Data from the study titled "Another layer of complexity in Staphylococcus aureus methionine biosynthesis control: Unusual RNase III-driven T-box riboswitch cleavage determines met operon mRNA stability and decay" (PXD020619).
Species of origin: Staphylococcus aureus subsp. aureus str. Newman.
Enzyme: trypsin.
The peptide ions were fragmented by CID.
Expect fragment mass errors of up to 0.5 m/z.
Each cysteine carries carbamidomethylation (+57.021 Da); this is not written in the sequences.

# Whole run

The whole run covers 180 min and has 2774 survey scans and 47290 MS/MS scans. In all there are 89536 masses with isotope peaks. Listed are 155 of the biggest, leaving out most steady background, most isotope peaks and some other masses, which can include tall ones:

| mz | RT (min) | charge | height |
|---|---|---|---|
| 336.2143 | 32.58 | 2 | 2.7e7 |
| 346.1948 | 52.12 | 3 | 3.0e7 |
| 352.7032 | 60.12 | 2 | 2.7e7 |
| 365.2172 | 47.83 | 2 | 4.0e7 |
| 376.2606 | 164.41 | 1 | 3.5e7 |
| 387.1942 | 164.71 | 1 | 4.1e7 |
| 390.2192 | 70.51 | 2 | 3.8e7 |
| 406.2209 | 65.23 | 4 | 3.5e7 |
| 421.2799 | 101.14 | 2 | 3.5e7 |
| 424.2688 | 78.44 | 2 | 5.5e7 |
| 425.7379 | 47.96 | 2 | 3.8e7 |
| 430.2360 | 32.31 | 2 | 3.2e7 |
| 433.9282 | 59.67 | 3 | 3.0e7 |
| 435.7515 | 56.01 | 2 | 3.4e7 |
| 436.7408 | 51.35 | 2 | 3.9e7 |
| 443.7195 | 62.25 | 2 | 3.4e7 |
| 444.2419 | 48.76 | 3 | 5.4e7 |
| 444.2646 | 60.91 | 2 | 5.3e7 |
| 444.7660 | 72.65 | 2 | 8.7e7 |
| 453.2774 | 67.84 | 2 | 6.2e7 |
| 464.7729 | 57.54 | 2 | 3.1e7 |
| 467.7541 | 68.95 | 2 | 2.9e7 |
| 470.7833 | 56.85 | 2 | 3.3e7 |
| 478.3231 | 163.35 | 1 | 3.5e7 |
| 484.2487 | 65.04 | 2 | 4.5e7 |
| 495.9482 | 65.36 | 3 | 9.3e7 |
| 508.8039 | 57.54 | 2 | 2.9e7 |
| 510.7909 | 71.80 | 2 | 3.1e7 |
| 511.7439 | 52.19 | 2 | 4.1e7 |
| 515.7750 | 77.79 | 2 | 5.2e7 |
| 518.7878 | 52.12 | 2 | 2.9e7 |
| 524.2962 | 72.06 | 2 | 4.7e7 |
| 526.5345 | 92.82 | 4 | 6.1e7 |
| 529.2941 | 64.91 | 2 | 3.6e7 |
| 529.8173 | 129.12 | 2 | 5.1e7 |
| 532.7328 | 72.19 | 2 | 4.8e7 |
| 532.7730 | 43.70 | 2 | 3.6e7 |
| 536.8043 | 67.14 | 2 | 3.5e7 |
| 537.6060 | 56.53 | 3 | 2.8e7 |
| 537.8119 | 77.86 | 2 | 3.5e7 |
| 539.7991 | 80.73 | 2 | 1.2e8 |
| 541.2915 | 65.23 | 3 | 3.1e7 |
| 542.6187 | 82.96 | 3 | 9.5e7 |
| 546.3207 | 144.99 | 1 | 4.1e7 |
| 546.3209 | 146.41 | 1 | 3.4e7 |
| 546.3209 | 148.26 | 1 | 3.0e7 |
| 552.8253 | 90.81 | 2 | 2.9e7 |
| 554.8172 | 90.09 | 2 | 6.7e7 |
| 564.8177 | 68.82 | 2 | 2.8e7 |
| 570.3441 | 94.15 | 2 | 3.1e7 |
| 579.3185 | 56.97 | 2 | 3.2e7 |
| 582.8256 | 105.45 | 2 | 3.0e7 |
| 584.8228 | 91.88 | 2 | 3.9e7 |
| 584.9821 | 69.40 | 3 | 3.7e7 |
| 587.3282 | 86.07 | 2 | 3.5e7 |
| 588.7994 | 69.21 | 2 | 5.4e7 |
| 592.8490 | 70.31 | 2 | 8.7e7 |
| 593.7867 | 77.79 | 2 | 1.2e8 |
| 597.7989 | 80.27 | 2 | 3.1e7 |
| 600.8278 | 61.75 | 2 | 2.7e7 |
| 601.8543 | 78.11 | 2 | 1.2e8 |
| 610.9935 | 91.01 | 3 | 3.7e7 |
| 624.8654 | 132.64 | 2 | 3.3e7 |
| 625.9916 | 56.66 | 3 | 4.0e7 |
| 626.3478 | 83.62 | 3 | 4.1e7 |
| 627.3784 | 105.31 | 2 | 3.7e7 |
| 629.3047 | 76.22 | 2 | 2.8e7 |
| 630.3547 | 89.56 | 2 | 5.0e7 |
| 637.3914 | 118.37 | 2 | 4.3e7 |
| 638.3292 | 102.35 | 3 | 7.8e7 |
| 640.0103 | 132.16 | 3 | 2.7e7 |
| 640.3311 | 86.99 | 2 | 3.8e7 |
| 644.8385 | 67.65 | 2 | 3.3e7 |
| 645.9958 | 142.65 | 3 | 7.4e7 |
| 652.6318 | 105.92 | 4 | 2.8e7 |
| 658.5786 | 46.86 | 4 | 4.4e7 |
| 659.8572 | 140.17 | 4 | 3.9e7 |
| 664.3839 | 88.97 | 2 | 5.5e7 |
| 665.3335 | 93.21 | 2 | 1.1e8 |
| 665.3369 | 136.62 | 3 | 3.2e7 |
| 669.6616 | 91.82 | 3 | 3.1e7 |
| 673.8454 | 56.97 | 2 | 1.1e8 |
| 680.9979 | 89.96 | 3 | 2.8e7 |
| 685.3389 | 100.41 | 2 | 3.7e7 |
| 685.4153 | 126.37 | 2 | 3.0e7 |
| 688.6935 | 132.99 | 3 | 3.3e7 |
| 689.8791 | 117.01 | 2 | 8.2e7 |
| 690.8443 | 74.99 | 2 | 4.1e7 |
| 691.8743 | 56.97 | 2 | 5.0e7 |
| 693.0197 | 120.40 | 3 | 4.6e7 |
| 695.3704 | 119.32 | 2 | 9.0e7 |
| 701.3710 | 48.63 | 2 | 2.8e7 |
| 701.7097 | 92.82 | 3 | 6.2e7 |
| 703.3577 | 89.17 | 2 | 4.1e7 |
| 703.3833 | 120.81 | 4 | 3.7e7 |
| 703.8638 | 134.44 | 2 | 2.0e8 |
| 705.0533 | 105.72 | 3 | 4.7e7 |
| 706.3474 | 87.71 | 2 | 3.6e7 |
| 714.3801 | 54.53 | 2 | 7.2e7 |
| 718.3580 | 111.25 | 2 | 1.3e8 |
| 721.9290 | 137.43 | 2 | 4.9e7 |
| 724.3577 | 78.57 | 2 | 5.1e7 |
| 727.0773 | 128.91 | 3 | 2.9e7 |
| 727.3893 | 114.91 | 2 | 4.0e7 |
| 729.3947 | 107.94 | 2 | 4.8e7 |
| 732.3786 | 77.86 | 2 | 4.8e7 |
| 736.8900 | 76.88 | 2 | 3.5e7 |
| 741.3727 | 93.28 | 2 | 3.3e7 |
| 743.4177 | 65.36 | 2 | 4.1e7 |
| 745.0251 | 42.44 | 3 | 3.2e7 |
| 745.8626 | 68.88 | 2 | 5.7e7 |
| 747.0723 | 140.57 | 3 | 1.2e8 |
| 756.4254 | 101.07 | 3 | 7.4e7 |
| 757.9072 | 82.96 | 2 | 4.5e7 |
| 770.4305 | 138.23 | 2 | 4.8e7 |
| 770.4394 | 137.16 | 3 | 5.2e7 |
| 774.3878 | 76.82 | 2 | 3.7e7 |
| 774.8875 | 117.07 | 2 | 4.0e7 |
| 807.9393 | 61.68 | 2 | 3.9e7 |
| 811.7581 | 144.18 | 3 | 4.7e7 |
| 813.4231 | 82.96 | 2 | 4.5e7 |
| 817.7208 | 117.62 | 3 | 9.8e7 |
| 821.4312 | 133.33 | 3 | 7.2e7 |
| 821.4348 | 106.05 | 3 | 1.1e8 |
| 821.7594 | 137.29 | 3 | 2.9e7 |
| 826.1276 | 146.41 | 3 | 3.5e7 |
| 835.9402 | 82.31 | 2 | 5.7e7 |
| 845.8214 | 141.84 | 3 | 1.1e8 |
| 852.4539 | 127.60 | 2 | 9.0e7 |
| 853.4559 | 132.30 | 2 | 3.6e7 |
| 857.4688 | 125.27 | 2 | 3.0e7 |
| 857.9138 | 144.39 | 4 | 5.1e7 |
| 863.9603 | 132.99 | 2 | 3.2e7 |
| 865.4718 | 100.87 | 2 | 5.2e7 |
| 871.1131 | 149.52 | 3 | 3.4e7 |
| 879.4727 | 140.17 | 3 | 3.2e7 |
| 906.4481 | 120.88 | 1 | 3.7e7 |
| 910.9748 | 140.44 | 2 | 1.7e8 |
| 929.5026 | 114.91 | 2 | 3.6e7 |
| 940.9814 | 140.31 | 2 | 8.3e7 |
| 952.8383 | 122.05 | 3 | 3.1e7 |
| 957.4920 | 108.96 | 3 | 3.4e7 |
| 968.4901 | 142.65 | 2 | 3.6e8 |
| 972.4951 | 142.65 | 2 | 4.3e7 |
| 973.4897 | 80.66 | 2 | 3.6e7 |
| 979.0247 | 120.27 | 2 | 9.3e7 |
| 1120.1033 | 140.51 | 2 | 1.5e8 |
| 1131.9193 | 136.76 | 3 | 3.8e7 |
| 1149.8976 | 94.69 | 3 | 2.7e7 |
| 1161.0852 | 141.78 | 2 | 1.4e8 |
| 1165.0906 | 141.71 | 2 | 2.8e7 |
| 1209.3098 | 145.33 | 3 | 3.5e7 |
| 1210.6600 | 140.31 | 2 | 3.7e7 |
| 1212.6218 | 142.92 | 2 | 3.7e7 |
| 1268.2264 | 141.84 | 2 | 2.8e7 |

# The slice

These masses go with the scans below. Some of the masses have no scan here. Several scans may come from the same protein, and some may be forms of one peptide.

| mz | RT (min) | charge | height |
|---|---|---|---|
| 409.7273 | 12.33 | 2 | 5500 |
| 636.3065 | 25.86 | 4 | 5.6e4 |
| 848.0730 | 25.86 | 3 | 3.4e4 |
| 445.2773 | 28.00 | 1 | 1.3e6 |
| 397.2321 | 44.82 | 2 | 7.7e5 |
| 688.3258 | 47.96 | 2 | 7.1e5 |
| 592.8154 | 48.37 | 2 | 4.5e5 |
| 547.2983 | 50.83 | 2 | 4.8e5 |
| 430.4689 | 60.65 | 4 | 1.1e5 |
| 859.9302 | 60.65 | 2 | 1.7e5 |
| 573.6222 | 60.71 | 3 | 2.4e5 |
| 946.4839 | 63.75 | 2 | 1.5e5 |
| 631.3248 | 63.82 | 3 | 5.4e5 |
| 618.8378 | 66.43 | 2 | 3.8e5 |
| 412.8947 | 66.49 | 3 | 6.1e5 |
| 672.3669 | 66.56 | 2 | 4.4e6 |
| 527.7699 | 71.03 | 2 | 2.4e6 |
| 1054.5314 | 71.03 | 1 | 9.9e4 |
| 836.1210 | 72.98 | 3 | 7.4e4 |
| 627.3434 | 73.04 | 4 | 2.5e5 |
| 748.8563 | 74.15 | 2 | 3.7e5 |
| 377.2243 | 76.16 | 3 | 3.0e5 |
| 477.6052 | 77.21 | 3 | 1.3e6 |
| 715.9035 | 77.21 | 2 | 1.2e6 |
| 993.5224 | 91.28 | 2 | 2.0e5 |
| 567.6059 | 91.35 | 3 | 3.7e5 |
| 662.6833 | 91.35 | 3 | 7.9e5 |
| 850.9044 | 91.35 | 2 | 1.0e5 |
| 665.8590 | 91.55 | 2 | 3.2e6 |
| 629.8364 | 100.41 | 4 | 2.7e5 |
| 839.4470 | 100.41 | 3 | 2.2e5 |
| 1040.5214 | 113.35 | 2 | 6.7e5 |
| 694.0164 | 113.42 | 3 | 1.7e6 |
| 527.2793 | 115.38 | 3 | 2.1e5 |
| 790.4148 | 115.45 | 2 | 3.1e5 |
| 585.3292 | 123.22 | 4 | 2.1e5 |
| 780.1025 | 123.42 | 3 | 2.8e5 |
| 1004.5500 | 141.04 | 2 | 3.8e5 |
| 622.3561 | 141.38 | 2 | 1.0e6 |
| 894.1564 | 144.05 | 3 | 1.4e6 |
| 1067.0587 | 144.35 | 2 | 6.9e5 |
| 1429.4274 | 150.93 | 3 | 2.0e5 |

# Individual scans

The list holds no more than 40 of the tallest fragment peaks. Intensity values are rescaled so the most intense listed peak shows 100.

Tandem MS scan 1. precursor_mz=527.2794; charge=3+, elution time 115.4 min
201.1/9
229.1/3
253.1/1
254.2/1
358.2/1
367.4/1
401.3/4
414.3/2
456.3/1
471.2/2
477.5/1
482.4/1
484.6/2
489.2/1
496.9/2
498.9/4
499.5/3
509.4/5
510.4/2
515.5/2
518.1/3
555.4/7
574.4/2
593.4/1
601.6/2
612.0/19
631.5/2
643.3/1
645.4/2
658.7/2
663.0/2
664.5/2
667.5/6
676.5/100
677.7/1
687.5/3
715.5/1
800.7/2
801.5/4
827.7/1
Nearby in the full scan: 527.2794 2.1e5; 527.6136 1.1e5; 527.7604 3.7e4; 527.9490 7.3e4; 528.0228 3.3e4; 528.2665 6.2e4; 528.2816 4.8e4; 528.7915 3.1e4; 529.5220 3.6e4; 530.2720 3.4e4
Shortlist:
  DIELLDTLYDKNK (0.99)
Explained peaks: a2 (201.1); b2 (229.1); b4 (471.2); y8++ (498.9); y9++ (555.4); y10++ (612.0); y5 (667.5); y11++ (676.5)

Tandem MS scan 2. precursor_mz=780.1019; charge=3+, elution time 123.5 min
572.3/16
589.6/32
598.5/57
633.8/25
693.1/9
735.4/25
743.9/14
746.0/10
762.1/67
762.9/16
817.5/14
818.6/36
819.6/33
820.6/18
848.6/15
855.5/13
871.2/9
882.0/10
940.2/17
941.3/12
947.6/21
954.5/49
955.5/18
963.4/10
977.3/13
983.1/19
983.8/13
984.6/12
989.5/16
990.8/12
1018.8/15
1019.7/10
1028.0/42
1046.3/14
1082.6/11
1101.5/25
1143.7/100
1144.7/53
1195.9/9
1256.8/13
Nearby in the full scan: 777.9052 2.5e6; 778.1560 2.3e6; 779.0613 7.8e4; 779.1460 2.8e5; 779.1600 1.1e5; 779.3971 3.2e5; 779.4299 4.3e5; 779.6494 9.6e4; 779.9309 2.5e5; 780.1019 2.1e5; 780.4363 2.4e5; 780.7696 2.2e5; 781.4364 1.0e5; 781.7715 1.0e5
Shortlist:
  HFEAIADAVKLPVVLYNVPSR (0.99)
Explained peaks: y5 (572.3); b11++ (598.5); y12++ (693.1); y6 (735.4); b14++ (746.0); y7 (848.6); b8 (855.5); y16++ (871.2); y8 (947.6); b9 (954.5); b9 isotope (955.5); y18++ (963.4); b18++ (990.8); y19-H2O++ (1018.8); y19++ (1028.0); b10 or b20++ (1082.6); y20++ (1101.5); y10 (1143.7); y10 isotope (1144.7); y11 (1256.8)

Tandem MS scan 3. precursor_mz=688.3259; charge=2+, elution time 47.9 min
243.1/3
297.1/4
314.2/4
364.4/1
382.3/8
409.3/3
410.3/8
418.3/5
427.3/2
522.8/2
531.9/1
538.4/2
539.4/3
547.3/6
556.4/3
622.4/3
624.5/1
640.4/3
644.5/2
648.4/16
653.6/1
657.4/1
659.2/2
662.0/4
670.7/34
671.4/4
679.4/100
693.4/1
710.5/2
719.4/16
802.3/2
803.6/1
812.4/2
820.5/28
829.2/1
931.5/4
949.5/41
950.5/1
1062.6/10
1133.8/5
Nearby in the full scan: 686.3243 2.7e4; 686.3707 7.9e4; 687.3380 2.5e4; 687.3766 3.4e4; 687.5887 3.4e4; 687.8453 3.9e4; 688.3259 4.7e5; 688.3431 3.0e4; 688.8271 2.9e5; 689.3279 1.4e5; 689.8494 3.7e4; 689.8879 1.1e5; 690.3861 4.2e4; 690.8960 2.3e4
Shortlist:
  QNAIETATENER (0.99)
Explained peaks: b2 (243.1); b3-NH3 (297.1); b3 (314.2); b4-H2O (409.3); b4-NH3 (410.3); y3 (418.3); b4 (427.3); b5-H2O (538.4); b5-NH3 (539.4); y4 (547.3); b5 (556.4); b6-NH3 (640.4); y5 (648.4); b6 (657.4); precursor-H2O++ (679.4); y6 (719.4); y7-H2O (802.3); b8-NH3 (812.4); y7 (820.5); y8-H2O (931.5); y8 (949.5); y8 isotope (950.5); y9 (1062.6)

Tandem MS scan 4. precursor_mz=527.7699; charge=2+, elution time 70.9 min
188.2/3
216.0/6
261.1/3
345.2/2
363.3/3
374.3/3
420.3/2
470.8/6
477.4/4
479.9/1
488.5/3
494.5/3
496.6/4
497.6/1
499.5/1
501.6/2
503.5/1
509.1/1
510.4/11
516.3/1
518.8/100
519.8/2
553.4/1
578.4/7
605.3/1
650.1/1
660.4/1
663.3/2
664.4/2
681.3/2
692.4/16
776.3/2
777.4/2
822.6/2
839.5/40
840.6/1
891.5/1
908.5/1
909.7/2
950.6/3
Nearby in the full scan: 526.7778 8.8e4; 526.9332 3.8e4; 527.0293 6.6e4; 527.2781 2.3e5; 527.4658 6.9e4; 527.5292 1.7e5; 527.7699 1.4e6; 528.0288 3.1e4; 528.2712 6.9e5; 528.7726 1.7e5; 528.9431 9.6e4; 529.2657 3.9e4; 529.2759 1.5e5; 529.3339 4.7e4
Shortlist:
  NTFNGFLNK (0.99)
Explained peaks: a2 (188.2); b2 (216.0); y2 (261.1); b3 (363.3); y3 (374.3); y8++ (470.8); b4 (477.4); precursor-H2O++ (518.8); y5 (578.4); b6 (681.3); y6 (692.4); b7-H2O (776.3); y7 (839.5); y7 isotope (840.6)

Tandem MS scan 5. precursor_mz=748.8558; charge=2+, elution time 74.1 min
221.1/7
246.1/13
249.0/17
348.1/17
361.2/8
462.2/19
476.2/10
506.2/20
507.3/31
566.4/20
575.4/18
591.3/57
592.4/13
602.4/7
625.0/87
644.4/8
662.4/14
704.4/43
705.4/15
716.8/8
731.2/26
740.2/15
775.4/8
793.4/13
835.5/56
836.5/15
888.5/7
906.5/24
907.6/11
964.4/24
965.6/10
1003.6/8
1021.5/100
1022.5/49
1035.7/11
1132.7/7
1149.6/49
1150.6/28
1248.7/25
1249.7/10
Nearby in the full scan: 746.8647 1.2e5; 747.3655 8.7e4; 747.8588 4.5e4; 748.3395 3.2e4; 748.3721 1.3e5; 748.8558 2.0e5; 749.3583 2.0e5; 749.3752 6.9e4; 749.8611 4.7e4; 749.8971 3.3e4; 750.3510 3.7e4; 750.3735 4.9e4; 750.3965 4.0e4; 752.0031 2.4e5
Shortlist:
  TFVQGEMIETDAR (0.99)
Explained peaks: a2 (221.1); y2 (246.1); b2 (249.0); b3 (348.1); y3 (361.2); y4 (462.2); b4 (476.2); y10-H2O++ (566.4); y10++ (575.4); y5 (591.3); y5 isotope (592.4); y11++ (625.0); b6-H2O (644.4); b6 (662.4); y6 (704.4); y6 isotope (705.4); precursor-H2O++ (740.2); b7-H2O (775.4); b7 (793.4); y7 (835.5); y7 isotope (836.5); b8-H2O (888.5); b8 (906.5); b8 isotope (907.6); y8 (964.4); y8 isotope (965.6); y9-H2O (1003.6); y9 (1021.5); y9 isotope (1022.5); b9 (1035.7); y10-NH3 (1132.7); y10 (1149.6); y10 isotope (1150.6); y11 (1248.7); y11 isotope (1249.7)

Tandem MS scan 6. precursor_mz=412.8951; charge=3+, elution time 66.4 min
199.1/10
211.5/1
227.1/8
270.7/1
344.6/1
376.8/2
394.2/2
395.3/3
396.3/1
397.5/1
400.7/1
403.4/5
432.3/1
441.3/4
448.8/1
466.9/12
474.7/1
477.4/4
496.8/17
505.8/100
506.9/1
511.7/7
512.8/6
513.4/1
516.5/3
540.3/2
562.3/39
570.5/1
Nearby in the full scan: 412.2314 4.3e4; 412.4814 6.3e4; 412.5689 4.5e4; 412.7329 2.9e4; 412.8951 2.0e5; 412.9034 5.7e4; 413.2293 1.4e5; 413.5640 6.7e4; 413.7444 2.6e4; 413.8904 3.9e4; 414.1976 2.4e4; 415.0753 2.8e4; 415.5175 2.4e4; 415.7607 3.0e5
Shortlist:
  ILEELVHNNR (0.99)
Explained peaks: a2 (199.1); b2 (227.1); y3 (403.4); y7++ (441.3); y8-H2O++ (496.8); y8++ (505.8); y4 (540.3); y9++ (562.3)

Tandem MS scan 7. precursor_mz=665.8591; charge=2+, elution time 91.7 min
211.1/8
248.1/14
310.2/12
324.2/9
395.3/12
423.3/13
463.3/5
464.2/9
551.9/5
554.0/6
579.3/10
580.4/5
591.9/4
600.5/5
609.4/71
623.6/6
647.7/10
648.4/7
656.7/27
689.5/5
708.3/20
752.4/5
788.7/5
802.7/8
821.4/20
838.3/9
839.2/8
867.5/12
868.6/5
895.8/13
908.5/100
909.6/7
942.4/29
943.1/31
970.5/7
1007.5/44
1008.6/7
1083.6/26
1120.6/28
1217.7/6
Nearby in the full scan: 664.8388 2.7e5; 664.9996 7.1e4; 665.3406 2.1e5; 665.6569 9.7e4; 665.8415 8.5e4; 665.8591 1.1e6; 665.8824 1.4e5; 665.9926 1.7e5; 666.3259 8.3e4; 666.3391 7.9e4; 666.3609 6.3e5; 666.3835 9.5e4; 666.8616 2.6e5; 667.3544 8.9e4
Shortlist:
  LPLVSLEDTDTK (0.99)
Explained peaks: b2 (211.1); y2 (248.1); b3 (324.2); a4 (395.3); b4 (423.3); y4 (464.2); y10-H2O++ (551.9); y5 (579.3); y5 isotope (580.4); y11-H2O++ (600.5); y11++ (609.4); b6 (623.6); precursor-H2O++ (656.7); y6 (708.3); b7 (752.4); y7 (821.4); b8 (867.5); b8 isotope (868.6); y8 (908.5); y8 isotope (909.6); y9 (1007.5); y9 isotope (1008.6); b10 (1083.6); y10 (1120.6); y11 (1217.7)

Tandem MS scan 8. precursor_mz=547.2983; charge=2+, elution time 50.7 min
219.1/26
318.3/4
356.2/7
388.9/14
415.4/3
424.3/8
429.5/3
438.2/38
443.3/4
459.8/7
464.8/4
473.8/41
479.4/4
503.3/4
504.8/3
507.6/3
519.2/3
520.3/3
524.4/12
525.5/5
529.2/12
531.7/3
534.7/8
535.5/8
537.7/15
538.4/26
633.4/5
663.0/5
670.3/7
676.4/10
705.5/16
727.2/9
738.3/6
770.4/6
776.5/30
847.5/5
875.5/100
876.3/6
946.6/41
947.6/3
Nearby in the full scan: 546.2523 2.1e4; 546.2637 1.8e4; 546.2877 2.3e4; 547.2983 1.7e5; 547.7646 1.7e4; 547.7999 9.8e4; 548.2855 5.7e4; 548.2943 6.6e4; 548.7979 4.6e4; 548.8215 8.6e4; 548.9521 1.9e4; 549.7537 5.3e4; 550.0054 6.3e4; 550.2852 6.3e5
Shortlist:
  KQVSVYAVAE (0.99)
Explained peaks: y2 (219.1); y3 (318.3); b3 (356.2); b7++ or y4 (388.9); a4 (415.4); b8++ (438.2); b4 (443.3); b9++ (473.8); b5-H2O (524.4); b5-H2O isotope (525.5); precursor-H2O++ (538.4); y6-H2O (633.4); b6 (705.5); y7 (738.3); b7 (776.5); b8 (875.5); b9 (946.6)

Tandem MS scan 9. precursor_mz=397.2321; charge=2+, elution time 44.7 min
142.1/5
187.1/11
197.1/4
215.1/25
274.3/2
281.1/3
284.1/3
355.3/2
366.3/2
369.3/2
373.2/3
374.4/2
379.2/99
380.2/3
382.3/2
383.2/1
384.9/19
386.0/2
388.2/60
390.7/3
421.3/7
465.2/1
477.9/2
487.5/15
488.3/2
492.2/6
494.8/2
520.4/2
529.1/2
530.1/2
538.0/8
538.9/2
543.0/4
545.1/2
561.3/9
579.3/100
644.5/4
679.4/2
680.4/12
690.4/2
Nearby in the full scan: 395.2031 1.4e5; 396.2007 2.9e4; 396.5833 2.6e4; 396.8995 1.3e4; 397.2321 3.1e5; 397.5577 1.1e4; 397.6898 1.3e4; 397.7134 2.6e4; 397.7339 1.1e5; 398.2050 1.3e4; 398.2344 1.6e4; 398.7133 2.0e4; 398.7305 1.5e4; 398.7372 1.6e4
Shortlist:
  ITSAFVR (0.99)
Explained peaks: a2 (187.1); b2-H2O (197.1); b2 (215.1); b3-H2O (284.1); b4-H2O (355.3); b4 (373.2); precursor-H2O++ (388.2); y3 (421.3); y5-H2O (561.3); y5 (579.3); y6 (680.4)

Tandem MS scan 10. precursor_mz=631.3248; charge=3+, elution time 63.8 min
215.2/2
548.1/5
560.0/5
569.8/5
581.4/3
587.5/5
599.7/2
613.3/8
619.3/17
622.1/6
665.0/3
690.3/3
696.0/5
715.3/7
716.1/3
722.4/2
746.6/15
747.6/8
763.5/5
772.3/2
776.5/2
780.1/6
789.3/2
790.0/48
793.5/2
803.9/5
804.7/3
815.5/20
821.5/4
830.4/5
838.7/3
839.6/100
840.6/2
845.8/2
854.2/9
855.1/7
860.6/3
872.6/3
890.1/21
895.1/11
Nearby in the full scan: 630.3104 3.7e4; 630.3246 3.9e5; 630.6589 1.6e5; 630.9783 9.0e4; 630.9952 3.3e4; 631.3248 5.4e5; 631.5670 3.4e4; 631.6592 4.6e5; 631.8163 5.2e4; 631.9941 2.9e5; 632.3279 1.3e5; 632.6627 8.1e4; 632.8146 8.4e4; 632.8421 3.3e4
Shortlist:
  ITVSTNDVEAKETDTLR (0.90)
Explained peaks: b2 (215.2); y10++ (581.4); y12++ (696.0); y13++ (746.6); y14++ (790.0); b8 (830.4); y15++ (839.6); y16++ (890.1)

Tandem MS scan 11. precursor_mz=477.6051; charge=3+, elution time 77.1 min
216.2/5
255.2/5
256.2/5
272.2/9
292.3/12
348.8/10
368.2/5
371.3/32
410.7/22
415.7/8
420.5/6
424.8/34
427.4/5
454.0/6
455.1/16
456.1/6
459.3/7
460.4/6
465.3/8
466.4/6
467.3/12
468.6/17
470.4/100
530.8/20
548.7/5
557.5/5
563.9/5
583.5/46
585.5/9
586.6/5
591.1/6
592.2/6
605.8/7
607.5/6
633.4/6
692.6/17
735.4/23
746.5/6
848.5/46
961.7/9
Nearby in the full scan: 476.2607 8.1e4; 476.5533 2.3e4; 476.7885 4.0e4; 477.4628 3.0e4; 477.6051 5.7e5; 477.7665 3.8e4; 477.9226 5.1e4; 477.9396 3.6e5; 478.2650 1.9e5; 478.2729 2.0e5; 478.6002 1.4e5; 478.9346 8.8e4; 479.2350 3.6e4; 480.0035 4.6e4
Shortlist:
  SKFDEQIIVVPR (0.99)
Explained peaks: b2 (216.2); y2-NH3 (255.2); y2 (272.2); y5++ (292.3); y6++ (348.8); b6++ (368.2); y3 (371.3); b7++ (424.8); y8-H2O++ (468.6); y4 (470.4); b9++ (530.8); y5 (583.5); b5 (607.5); b6 (735.4); b7 (848.5); b8 (961.7)

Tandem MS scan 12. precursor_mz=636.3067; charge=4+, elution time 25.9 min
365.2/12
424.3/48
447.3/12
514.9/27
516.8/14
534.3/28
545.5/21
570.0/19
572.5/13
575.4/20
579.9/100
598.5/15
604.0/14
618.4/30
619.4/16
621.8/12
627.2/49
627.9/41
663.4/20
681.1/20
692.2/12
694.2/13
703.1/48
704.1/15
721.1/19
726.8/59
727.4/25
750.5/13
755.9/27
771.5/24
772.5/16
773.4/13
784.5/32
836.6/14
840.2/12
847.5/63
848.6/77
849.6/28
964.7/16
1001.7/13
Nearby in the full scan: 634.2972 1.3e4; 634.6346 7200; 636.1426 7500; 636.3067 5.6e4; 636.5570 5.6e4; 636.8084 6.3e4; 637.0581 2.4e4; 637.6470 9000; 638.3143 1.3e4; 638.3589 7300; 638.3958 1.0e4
Shortlist:
  GGIHHITGVEHNEEGKPSESASNR (0.99)
Explained peaks: b4 (365.2); y8++ (424.3); y4 (447.3); y14+++ (514.9); y10++ (516.8); y5 (534.3); b11++ (570.0); b12++ (627.2); y6 (663.4); y13++ (703.1); y20+++ (726.8); y7 (750.5); b14++ (755.9); y14++ (771.5); b15++ (784.5); y8 (847.5); b16++ (848.6); y18++ (964.7); b10 (1001.7)

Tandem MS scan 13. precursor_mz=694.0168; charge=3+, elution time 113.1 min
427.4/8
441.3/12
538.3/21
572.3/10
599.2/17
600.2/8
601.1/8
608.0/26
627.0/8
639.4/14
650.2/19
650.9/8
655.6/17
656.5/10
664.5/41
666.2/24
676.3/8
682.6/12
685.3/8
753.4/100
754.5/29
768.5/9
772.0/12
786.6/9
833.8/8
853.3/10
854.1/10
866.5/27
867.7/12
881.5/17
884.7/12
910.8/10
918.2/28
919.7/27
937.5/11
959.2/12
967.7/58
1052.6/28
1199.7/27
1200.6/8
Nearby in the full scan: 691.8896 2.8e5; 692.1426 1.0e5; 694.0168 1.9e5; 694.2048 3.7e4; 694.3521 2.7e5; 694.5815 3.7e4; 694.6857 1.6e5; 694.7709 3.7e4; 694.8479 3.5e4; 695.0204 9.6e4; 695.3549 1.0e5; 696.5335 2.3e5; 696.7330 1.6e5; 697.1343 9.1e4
Shortlist:
  NKPEGQNIFDALSQYEVK (0.99)
Explained peaks: b8++ or a4 (441.3); y4 (538.3); b10++ (572.3); b11++ (608.0); b12++ (664.5); y5 (666.2); y6 (753.4); y6 isotope (754.5); b7 (768.5); b14++ (772.0); b15++ (853.3); y7 (866.5); y7 isotope (867.7); b8 (881.5); b16++ (918.2); y16++ (919.7); y8 (937.5); b17++ (967.7); y9 (1052.6); y10 (1199.7); y10 isotope (1200.6)

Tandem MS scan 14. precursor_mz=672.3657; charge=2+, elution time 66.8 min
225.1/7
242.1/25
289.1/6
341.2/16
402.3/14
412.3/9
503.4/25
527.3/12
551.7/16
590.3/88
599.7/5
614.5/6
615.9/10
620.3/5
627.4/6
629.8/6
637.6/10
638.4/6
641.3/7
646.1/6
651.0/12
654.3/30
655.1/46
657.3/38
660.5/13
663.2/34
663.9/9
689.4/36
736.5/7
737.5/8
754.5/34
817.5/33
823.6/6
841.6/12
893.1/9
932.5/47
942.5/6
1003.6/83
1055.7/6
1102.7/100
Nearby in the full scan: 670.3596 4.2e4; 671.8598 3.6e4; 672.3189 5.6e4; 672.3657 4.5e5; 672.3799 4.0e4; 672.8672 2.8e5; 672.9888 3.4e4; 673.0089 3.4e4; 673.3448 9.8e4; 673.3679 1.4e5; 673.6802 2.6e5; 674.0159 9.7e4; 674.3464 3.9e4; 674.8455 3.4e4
Shortlist:
  LQVADQVSTLNR (0.99)
Explained peaks: b2-NH3 (225.1); b2 (242.1); y2 (289.1); b3 (341.2); y3 (402.3); b4 (412.3); y4 (503.4); b5 (527.3); y10++ (551.7); y5 (590.3); y11++ (615.9); a6 (627.4); precursor-H2O++ (663.2); y6 (689.4); b7-H2O (736.5); b7-NH3 (737.5); b7 (754.5); y7 (817.5); b8-H2O (823.6); b8 (841.6); y8 (932.5); b9 (942.5); y9 (1003.6); b10 (1055.7); y10 (1102.7)

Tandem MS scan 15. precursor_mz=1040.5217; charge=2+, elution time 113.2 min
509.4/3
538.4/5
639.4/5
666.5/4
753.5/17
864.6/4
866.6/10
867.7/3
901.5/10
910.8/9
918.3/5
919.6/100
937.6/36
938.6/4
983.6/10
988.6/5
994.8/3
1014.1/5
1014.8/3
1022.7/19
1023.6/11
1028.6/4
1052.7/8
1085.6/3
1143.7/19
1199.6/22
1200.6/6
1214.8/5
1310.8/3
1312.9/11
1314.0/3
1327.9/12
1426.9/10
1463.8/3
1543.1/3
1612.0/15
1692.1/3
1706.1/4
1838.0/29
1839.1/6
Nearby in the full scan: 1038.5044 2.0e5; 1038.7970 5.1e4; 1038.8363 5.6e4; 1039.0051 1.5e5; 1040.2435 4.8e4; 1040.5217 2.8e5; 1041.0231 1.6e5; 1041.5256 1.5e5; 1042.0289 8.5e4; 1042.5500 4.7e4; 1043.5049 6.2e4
Same neutral mass as scan 13, in a different charge state and at about the same time. The peaks in common include scan 13's y4, y5, y6, y7, y8, y9, y10 and y16++.
Shortlist:
  NKPEGQNIFDALSQYEVK (0.99)
Explained peaks: b5-NH3 (509.4); y4 (538.4); y5 (666.5); y6 (753.5); b8-NH3 (864.6); y7 (866.6); y7 isotope (867.7); y16-H2O++ (910.8); y16++ (919.6); y8 (937.6); y8 isotope (938.6); y17++ (983.6); b9 (1028.6); y9 (1052.7); b10 (1143.7); y10 (1199.6); y10 isotope (1200.6); b11 (1214.8); b12-NH3 (1310.8); y11 (1312.9); y11 isotope (1314.0); b12 (1327.9); y12 (1426.9); b14 (1543.1); y14 (1612.0); b15 (1706.1); y16 (1838.0); y16 isotope (1839.1)

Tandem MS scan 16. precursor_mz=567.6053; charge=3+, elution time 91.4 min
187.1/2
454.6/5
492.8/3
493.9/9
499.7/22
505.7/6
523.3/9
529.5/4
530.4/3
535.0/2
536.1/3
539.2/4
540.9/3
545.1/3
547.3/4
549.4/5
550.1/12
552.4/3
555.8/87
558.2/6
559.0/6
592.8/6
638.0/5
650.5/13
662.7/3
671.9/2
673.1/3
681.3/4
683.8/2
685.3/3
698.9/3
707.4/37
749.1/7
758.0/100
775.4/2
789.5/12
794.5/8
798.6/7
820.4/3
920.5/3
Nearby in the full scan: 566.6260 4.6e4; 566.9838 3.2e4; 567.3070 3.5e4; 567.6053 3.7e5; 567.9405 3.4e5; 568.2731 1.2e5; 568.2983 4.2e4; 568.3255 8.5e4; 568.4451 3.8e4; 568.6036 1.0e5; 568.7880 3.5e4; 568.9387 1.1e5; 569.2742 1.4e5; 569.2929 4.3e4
Shortlist:
  DATNDFEYLEEVKK (0.90)
Explained peaks: b2 (187.1); y12-H2O+++ (499.7); y13-H2O+++ (523.3); y9++ (592.8); y10++ (650.5); y11++ (707.4); y12++ (758.0)

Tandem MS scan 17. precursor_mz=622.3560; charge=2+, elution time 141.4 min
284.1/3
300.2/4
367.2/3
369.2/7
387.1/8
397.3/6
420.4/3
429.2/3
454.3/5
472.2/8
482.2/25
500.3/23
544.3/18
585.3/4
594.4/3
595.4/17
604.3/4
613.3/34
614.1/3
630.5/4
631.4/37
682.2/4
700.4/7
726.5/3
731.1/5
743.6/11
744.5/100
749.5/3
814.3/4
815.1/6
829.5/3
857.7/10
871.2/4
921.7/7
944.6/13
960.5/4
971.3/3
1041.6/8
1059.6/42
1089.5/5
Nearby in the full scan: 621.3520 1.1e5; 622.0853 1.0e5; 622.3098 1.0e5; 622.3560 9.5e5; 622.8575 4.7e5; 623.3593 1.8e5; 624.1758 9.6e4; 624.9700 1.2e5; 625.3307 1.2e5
Shortlist:
  ALDSILSFLEK(+8) (0.99)
Explained peaks: y2 (284.1); b3 (300.2); b4-H2O (369.2); b4 (387.1); y3 (397.3); b5-H2O (482.2); b5 (500.3); y4 (544.3); b6-H2O (595.4); precursor-H2O++ (613.3); y5 (631.4); b7 (700.4); y6-H2O (726.5); y6 (744.5); b8-H2O (829.5); y7 (857.7); y8 (944.6); b9 (960.5); y9-H2O (1041.6); y9 (1059.6); b10 (1089.5)

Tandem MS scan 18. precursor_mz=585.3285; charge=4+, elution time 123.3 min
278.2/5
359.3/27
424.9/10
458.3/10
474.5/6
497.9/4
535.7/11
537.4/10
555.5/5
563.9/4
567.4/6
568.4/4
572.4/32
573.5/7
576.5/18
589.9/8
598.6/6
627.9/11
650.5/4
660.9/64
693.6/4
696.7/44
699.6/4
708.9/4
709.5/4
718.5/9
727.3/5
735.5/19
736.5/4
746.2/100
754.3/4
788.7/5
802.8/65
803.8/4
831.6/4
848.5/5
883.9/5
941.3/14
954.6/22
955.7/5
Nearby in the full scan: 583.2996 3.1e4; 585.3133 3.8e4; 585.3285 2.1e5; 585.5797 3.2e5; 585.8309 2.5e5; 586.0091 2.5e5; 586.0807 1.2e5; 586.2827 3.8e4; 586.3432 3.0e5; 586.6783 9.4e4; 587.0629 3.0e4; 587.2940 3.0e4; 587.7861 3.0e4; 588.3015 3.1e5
The same neutral mass as scan 2, in a different charge state and at about the same time. The peaks in common include that scan's b9, b14++, y5, y6 and y7.
Shortlist:
  HFEAIADAVKLPVVLYNVPSR (0.90)
Explained peaks: y3 (359.3); y7++ (424.9); y4 (458.3); y8++ (474.5); b15+++ (535.7); y5-NH3 (555.5); y5 (572.4); y5 isotope (573.5); b17+++ (627.9); b18+++ (660.9); b13++ (696.7); y6-NH3 (718.5); y6 (735.5); y6 isotope (736.5); b14++ (746.2); b15++ (802.8); y7 (848.5); b17++ (941.3); b9 (954.6); b9 isotope (955.7)

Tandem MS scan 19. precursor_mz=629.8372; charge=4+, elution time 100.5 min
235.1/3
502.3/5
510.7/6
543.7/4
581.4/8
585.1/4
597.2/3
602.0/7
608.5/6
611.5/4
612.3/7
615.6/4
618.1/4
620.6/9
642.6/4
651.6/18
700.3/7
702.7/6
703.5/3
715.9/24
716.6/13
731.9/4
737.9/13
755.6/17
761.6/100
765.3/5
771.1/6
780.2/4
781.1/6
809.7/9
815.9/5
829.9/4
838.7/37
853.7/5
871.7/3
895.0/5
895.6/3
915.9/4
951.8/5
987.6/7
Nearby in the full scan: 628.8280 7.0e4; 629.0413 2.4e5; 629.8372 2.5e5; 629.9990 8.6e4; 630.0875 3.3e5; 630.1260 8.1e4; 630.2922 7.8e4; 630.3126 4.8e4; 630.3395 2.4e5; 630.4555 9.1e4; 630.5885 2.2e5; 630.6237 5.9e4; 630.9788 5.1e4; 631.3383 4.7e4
Shortlist:
  AYAIKIDPDVEVDKGTDALQNLK (0.99)
Explained peaks: b2 (235.1); y4 (502.3); y16+++ (581.4); y11++ (602.0); b11++ (608.5); y12++ (651.6); y20+++ (737.9); y21-H2O+++ (755.6); y21+++ (761.6); y16++ (871.7); b17++ (915.9); b9 (987.6)

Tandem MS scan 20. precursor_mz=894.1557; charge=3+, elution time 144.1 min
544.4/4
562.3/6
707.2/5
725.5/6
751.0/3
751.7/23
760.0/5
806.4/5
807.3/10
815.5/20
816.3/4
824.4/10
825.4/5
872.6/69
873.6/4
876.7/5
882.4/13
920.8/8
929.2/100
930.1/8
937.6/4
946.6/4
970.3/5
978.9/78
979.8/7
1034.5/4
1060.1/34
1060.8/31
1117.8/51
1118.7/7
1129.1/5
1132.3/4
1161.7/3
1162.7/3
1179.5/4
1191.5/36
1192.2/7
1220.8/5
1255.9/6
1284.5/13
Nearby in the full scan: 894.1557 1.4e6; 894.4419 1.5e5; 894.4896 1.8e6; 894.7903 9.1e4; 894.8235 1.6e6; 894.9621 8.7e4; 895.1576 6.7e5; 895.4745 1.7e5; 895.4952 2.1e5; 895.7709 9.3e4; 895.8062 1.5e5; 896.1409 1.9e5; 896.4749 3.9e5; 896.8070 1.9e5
Shortlist:
  IGEFDYVLNQPLYQLIEQVK(+8)PR(+10) (0.99)
Explained peaks: b5 (562.3); b6 (725.5); y12++ (751.7); y13++ (815.5); b7 (824.4); b7 isotope (825.4); y14++ (872.6); y15++ (929.2); b8 (937.6); y16++ (978.9); y17++ (1060.1); y18++ (1117.8); b19++ (1132.3); b10-H2O (1161.7); b10-NH3 (1162.7); b10 (1179.5); y19++ (1191.5); y20++ (1255.9); y21++ (1284.5)

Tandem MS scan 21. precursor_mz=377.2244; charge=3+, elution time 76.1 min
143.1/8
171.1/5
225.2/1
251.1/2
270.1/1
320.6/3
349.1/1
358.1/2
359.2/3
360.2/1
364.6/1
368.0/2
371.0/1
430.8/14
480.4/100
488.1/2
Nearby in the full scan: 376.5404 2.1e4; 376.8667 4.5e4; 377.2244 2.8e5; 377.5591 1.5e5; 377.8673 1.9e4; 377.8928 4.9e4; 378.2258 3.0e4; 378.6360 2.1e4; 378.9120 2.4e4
Shortlist:
  GIVDLDTLKR (0.60)
Explained peaks: a2 (143.1); b2 (171.1); y8+++ (320.6); y7++ (430.8); y8++ (480.4)

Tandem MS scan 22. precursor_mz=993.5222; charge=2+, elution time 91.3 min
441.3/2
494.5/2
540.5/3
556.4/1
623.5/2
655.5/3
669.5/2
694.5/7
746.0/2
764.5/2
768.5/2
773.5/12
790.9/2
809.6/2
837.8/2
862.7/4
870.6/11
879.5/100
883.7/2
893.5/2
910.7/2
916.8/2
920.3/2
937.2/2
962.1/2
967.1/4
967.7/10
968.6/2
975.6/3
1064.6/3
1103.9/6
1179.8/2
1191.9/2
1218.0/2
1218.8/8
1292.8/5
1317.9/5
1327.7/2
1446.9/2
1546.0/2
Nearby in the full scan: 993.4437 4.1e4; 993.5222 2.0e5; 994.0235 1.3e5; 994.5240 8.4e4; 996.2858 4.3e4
Shortlist:
  IDPDVEVDK(+8)GTDALQNLK(+8) (0.99)
Explained peaks: b4 (441.3); b5 (540.5); y5 (623.5); b6 (669.5); y6 (694.5); b7 (768.5); y14++ (773.5); y7 (809.6); y16-H2O++ (870.6); y16++ (879.5); b8 (883.7); y8 (910.7); b17++ (916.8); y17++ (937.2); y9 (967.7); y9 isotope (968.6); y10 (1103.9); y11 (1218.8); b12 (1292.8); y12 (1317.9); y13 (1446.9)

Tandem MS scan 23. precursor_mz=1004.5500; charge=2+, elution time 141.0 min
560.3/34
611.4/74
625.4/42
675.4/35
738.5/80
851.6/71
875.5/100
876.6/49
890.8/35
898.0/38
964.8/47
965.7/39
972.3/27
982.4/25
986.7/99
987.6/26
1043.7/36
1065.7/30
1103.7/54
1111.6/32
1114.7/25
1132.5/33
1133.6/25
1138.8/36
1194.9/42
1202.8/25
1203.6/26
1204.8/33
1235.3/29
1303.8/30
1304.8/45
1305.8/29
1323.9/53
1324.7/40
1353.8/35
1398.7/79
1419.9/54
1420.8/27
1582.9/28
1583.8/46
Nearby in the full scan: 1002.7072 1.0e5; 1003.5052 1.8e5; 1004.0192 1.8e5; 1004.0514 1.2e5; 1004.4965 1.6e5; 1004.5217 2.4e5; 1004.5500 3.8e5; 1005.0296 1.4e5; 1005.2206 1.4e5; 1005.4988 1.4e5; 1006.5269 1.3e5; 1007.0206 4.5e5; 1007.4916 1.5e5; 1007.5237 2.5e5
Shortlist:
  NIIETIEETLIIQQHGR via the M+1 peak (0.99)
Explained peaks: y5 (625.4); y6 (738.5); y7 (851.6); y15++ (890.8); y8 (964.8); b9 (1043.7); y9 (1065.7); b10-H2O (1138.8); y10 (1194.9); y11 (1323.9); y11 isotope (1324.7)

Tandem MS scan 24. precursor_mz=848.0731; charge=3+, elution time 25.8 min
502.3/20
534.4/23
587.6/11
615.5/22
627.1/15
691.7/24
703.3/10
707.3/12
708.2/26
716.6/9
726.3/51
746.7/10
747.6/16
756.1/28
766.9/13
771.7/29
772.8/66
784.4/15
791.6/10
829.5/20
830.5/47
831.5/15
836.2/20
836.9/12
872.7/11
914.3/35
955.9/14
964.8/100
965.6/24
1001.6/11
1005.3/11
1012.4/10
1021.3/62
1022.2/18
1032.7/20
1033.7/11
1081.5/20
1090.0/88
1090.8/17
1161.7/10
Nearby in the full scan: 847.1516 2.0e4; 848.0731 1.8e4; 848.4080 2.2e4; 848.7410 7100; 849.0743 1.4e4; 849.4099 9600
The same neutral mass as scan 12, in a different charge state and at about the same time. The peaks in common include scan 12's b10, b12++, b14++, y5, y13++, y14++ and y18++.
Shortlist:
  GGIHHITGVEHNEEGKPSESASNR (0.99)
Explained peaks: b5 (502.3); y5 (534.4); b6 (615.5); b12++ (627.1); b13++ (691.7); y13++ (703.3); b7 (716.6); b14++ (756.1); y14++ (771.7); y21+++ (772.8); y8-H2O or y23+++ (829.5); y15++ (836.2); b9 (872.7); y17++ (914.3); y18++ (964.8); b10 (1001.6); b19++ (1005.3); y19++ (1021.3); y10 (1032.7); y10 isotope (1033.7); y20++ (1090.0); y11 (1161.7)

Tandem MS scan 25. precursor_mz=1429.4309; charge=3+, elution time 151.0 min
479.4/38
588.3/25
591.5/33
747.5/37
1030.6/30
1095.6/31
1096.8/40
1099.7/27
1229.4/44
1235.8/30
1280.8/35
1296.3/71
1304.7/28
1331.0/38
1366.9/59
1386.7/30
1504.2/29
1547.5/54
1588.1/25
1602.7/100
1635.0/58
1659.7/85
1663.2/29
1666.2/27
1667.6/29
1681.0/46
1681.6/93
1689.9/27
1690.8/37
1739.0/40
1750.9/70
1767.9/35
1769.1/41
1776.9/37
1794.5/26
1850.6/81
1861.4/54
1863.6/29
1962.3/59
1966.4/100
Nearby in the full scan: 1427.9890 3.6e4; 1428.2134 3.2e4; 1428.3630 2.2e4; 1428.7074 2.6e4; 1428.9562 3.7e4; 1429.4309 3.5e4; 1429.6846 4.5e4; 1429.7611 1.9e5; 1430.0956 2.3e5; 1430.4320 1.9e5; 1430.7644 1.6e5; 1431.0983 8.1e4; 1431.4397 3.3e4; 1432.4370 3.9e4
Shortlist:
  EFQALYDAQQSGLDIQDQFKPIGTLLSALSVDINPIPIK (0.60)
Explained peaks: y10 (1095.6); b19++ (1099.7); y24++ (1304.7); y13 (1366.9); y38+++ (1386.7); b27++ (1504.2); y31-H2O++ (1666.2); y17 (1750.9); y33++ (1767.9); b33-H2O++ (1794.5)

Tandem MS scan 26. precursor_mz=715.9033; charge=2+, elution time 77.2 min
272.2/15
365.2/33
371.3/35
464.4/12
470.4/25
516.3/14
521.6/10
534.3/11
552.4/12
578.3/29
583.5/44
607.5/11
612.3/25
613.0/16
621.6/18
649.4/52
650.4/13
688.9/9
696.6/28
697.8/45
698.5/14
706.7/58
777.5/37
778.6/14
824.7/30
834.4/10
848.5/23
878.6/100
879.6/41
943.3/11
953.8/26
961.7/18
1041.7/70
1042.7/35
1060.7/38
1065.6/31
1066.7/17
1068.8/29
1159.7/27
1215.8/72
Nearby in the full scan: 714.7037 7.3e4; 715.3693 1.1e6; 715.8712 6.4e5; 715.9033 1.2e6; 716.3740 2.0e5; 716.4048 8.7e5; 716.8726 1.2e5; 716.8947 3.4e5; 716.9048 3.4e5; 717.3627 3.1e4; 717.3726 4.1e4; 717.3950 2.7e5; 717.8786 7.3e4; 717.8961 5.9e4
The same neutral mass as scan 11, in a different charge state and at about the same time. Shared peaks include that scan's b5, b7, b8, y2, y3, y4 and y5.
Shortlist:
  SKFDEQIIVVPR (0.99)
Explained peaks: y2 (272.2); y3 (371.3); y4 (470.4); y5 (583.5); b5 (607.5); y6 (696.6); precursor-H2O++ (706.7); y7 (824.7); b7 (848.5); y8 (953.8); b8 (961.7); b9 (1060.7); y9 (1068.8); b10 (1159.7); y10 (1215.8)

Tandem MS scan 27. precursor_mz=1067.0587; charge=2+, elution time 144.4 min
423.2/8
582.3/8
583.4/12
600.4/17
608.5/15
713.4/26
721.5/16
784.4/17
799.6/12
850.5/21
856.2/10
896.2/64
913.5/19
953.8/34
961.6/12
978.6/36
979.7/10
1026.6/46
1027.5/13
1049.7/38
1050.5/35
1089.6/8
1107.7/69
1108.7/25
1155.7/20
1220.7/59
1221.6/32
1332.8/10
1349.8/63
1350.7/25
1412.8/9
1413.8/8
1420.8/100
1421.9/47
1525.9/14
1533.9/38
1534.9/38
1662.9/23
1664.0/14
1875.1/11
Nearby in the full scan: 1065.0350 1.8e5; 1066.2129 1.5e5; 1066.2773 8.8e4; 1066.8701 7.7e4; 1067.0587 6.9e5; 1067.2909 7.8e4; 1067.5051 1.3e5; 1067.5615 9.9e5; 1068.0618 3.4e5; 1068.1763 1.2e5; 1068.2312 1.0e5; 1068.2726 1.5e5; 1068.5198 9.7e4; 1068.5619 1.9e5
Shortlist:
  NIDKEIAEIEQEINAYLK (0.99)
Explained peaks: y3 (423.2); b5-H2O (582.3); b5-NH3 (583.4); b5 (600.4); y5 (608.5); b6 (713.4); y6 (721.5); b7 (784.4); y7 (850.5); b15++ (856.2); y15++ (896.2); b8 (913.5); y16++ (953.8); y8-NH3 (961.6); y8 (978.6); y8 isotope (979.7); b9 (1026.6); b9 isotope (1027.5); y9-H2O (1089.6); y9 (1107.7); y9 isotope (1108.7); b10 (1155.7); y10 (1220.7); y10 isotope (1221.6); y11-NH3 (1332.8); y11 (1349.8); y11 isotope (1350.7); b12 (1412.8); b12 isotope (1413.8); y12 (1420.8); y12 isotope (1421.9); b13 (1525.9); y13 (1533.9); y13 isotope (1534.9); y14 (1662.9); y14 isotope (1664.0)

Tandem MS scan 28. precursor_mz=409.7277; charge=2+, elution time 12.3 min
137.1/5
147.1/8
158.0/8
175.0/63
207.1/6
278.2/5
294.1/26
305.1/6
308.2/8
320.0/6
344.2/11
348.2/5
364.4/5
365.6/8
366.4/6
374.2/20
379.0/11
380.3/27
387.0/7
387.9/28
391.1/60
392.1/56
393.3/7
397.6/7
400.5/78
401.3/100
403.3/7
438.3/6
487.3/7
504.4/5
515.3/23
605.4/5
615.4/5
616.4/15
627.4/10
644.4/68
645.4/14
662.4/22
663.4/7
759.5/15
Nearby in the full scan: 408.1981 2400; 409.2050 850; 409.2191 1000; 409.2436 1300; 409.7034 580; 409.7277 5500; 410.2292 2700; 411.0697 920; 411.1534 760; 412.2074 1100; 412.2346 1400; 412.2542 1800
Shortlist:
  RGTTVER (0.99)
Explained peaks: y1-NH3 (158.0); y1 (175.0); y5-H2O++ (294.1); precursor-H2O++ (400.5); y3 (403.3); y4 (504.4); b5 (515.3); y5 (605.4); a6 (616.4); b6-NH3 (627.4); b6 (644.4); b6 isotope (645.4); y6 (662.4); y6 isotope (663.4)

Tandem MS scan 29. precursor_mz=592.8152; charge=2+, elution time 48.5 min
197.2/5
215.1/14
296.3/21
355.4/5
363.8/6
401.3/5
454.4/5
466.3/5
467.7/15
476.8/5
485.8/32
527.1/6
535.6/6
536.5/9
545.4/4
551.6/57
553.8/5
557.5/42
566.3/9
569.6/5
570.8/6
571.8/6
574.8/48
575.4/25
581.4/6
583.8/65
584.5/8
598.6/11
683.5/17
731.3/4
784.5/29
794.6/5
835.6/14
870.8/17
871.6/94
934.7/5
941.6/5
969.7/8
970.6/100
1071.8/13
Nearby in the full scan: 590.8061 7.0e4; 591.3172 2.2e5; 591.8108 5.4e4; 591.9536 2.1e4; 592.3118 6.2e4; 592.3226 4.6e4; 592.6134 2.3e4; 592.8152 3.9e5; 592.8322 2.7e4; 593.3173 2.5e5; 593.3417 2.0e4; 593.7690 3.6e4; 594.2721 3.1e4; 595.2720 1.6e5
Compared with scan 10, this peptide measures about 707.34 Da lighter. The peaks in common include scan 10's b2. Moved by the same mass, divided by the ion's charge: scan 10's y15++ to 485.8 (y9++ here), y16++ to 536.5 (y10++ here).
Shortlist:
  ITVSTNDVEAK(+8) (0.99)
Explained peaks: b2-H2O (197.2); b2 (215.1); b3-H2O (296.3); y3 (355.4); b4 (401.3); y4 (454.4); y9++ (485.8); y10++ (536.5); precursor-H2O++ (583.8); y6 (683.5); y7 (784.5); y8 (871.6); b9-H2O (941.6); y9 (970.6); y10 (1071.8)

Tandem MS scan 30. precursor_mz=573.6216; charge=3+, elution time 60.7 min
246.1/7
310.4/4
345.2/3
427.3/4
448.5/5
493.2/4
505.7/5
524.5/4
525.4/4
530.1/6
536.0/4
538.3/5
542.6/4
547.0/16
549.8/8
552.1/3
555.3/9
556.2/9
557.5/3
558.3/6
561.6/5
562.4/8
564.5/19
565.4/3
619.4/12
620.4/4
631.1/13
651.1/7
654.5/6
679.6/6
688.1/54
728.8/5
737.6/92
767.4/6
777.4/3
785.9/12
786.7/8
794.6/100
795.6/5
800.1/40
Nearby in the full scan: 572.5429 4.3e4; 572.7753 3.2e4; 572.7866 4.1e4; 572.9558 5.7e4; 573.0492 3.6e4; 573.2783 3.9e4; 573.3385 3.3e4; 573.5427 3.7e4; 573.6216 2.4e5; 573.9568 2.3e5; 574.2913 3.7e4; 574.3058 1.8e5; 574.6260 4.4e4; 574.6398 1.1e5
Shortlist:
  MNVNIHDKIENYTK (0.99)
Explained peaks: b2 (246.1); b3 (345.2); y7++ (448.5); b5-NH3 (555.3); y10++ (631.1); y5 (654.5); y11++ (688.1); y12++ (737.6); y6 (767.4); y13-H2O++ or y13-NH3++ (785.9); y13++ (794.6)

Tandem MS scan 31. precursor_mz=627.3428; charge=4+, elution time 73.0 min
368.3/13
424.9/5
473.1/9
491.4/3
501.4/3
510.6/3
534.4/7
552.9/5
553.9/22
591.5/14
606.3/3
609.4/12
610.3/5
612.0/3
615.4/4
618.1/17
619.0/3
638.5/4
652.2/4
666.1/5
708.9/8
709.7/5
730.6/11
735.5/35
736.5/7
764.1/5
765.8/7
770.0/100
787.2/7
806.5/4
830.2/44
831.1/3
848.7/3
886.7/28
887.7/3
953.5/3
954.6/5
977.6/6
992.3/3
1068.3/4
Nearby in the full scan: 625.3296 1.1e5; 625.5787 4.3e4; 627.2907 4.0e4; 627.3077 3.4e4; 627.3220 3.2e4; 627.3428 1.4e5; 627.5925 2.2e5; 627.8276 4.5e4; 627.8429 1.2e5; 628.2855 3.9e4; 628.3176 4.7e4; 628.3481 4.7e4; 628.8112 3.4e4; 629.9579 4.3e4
Shortlist:
  AKPVKPEGCHAQLIELPFTATAK (0.99)
Explained peaks: y7++ or a4 (368.3); y8++ (424.9); b13+++ (473.1); y5 (491.4); b10++ (552.9); b15+++ (553.9); b16+++ (591.5); y6 (638.5); b13++ (708.9); y7 (735.5); y7 isotope (736.5); y21+++ (770.0); b15++ (830.2); b16++ (886.7); y9 (977.6); y18++ (992.3)

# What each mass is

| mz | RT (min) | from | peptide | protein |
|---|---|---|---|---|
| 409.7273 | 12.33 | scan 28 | RGTTVER | femX |
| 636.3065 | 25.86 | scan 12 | GGIHHITGVEHNEEGKPSESASNR | porA |
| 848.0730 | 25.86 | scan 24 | GGIHHITGVEHNEEGKPSESASNR | porA |
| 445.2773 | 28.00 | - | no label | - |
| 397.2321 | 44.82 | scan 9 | ITSAFVR | ilvH |
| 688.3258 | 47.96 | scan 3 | QNAIETATENER | SAV1406 |
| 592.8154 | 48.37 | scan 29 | ITVSTNDVEAK(+8) | MutT/nudix family protein (A0A0H3KGZ4) |
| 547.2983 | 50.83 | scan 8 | KQVSVYAVAE | rpmA |
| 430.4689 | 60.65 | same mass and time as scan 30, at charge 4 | MNVNIHDKIENYTK | porA |
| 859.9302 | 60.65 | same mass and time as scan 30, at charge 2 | MNVNIHDKIENYTK | porA |
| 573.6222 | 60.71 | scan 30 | MNVNIHDKIENYTK | porA |
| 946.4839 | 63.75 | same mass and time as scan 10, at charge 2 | ITVSTNDVEAKETDTLR | MutT/nudix family protein (A0A0H3KGZ4) |
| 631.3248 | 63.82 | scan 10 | ITVSTNDVEAKETDTLR | MutT/nudix family protein (A0A0H3KGZ4) |
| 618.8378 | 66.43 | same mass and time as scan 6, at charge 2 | ILEELVHNNR | capO |
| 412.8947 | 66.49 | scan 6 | ILEELVHNNR | capO |
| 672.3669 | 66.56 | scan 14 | LQVADQVSTLNR | ilvH |
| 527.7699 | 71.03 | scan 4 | NTFNGFLNK | MutT/nudix family protein (A0A0H3KGZ4) |
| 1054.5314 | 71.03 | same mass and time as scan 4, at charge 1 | NTFNGFLNK | MutT/nudix family protein (A0A0H3KGZ4) |
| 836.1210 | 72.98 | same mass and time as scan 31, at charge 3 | AKPVKPEGCHAQLIELPFTATAK | porA |
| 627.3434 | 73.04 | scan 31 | AKPVKPEGCHAQLIELPFTATAK | porA |
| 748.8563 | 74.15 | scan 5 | TFVQGEMIETDAR | capO |
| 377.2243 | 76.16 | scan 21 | GIVDLDTLKR (uncertain) | SAV1406, if the peptide is right |
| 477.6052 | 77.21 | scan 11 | SKFDEQIIVVPR | MutT/nudix family protein (A0A0H3KGZ4) |
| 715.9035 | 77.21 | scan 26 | SKFDEQIIVVPR | MutT/nudix family protein (A0A0H3KGZ4) |
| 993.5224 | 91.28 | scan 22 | IDPDVEVDK(+8)GTDALQNLK(+8) | femX |
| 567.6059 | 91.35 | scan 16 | DATNDFEYLEEVKK | dapA |
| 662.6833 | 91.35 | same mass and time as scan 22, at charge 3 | IDPDVEVDK(+8)GTDALQNLK(+8) | femX |
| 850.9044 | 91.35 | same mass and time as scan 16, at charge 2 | DATNDFEYLEEVKK | dapA |
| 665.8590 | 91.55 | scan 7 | LPLVSLEDTDTK | dapA |
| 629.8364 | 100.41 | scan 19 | AYAIKIDPDVEVDKGTDALQNLK | femX |
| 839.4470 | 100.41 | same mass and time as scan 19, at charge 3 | AYAIKIDPDVEVDKGTDALQNLK | femX |
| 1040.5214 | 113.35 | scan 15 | NKPEGQNIFDALSQYEVK | MutT/nudix family protein (A0A0H3KGZ4) |
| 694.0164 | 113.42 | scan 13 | NKPEGQNIFDALSQYEVK | MutT/nudix family protein (A0A0H3KGZ4) |
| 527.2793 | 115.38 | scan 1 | DIELLDTLYDKNK | SAV1406 |
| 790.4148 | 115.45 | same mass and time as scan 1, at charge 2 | DIELLDTLYDKNK | SAV1406 |
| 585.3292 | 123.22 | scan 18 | HFEAIADAVKLPVVLYNVPSR | dapA |
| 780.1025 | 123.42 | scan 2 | HFEAIADAVKLPVVLYNVPSR | dapA |
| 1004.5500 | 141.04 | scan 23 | NIIETIEETLIIQQHGR via the M+1 peak | SAV1406 |
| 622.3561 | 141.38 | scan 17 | ALDSILSFLEK(+8) | capO |
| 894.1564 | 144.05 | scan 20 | IGEFDYVLNQPLYQLIEQVK(+8)PR(+10) | a variant or close relative of femX |
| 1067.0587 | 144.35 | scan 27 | NIDKEIAEIEQEINAYLK | hsdM |
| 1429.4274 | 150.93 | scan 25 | EFQALYDAQQSGLDIQDQFKPIGTLLSALSVDINPIPIK (uncertain) | dapA, if the peptide is right |

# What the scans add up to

- Scans 1, 3 and 23: 3 peptides of TelA-like protein SAV1406 (SAV1406, P60107). These scans cover residues 154-166, 306-317 and 331-347 of its 378 residues. Scan 21 may belong here too.
- Scans 2, 7, 16 and 18: 3 peptides of 4-hydroxy-tetrahydrodipicolinate synthase (dapA, A6QGU6). These scans cover residues 120-140, 164-177 and 269-280 of its 295 residues. Scan 25 may belong here too.
- Scans 4, 10, 11, 13, 15, 26 and 29: 5 peptides of MutT/nudix family protein (NWMN_1571, A0A0H3KGZ4). These scans cover residues 2-13, 22-48 and 160-176 of its 202 residues.
- Scans 5, 6 and 17: 3 peptides of Capsular polysaccharide biosynthesis protein CapO (capO, A0A0H3K6C8). These scans cover residues 100-110, 158-167 and 186-198 of its 420 residues.
- Scans 9 and 14: 2 peptides of Acetolactate synthase 1 regulatory subunit (ilvH, A0A0D1HLF8). These scans cover residues 7-25 of its 84 residues.
- Scans 12, 24, 30 and 31: 3 peptides of Pyruvate flavodoxin ferredoxin oxidoreductase, alpha subunit (porA, A0A0H3K8F3). These scans cover residues 98-120, 424-447 and 547-560 of its 586 residues.
- Scans 19, 20, 22 and 28: 4 peptides of Lipid II:glycine glycyltransferase (femX, P0C1Q0) or of its close relatives.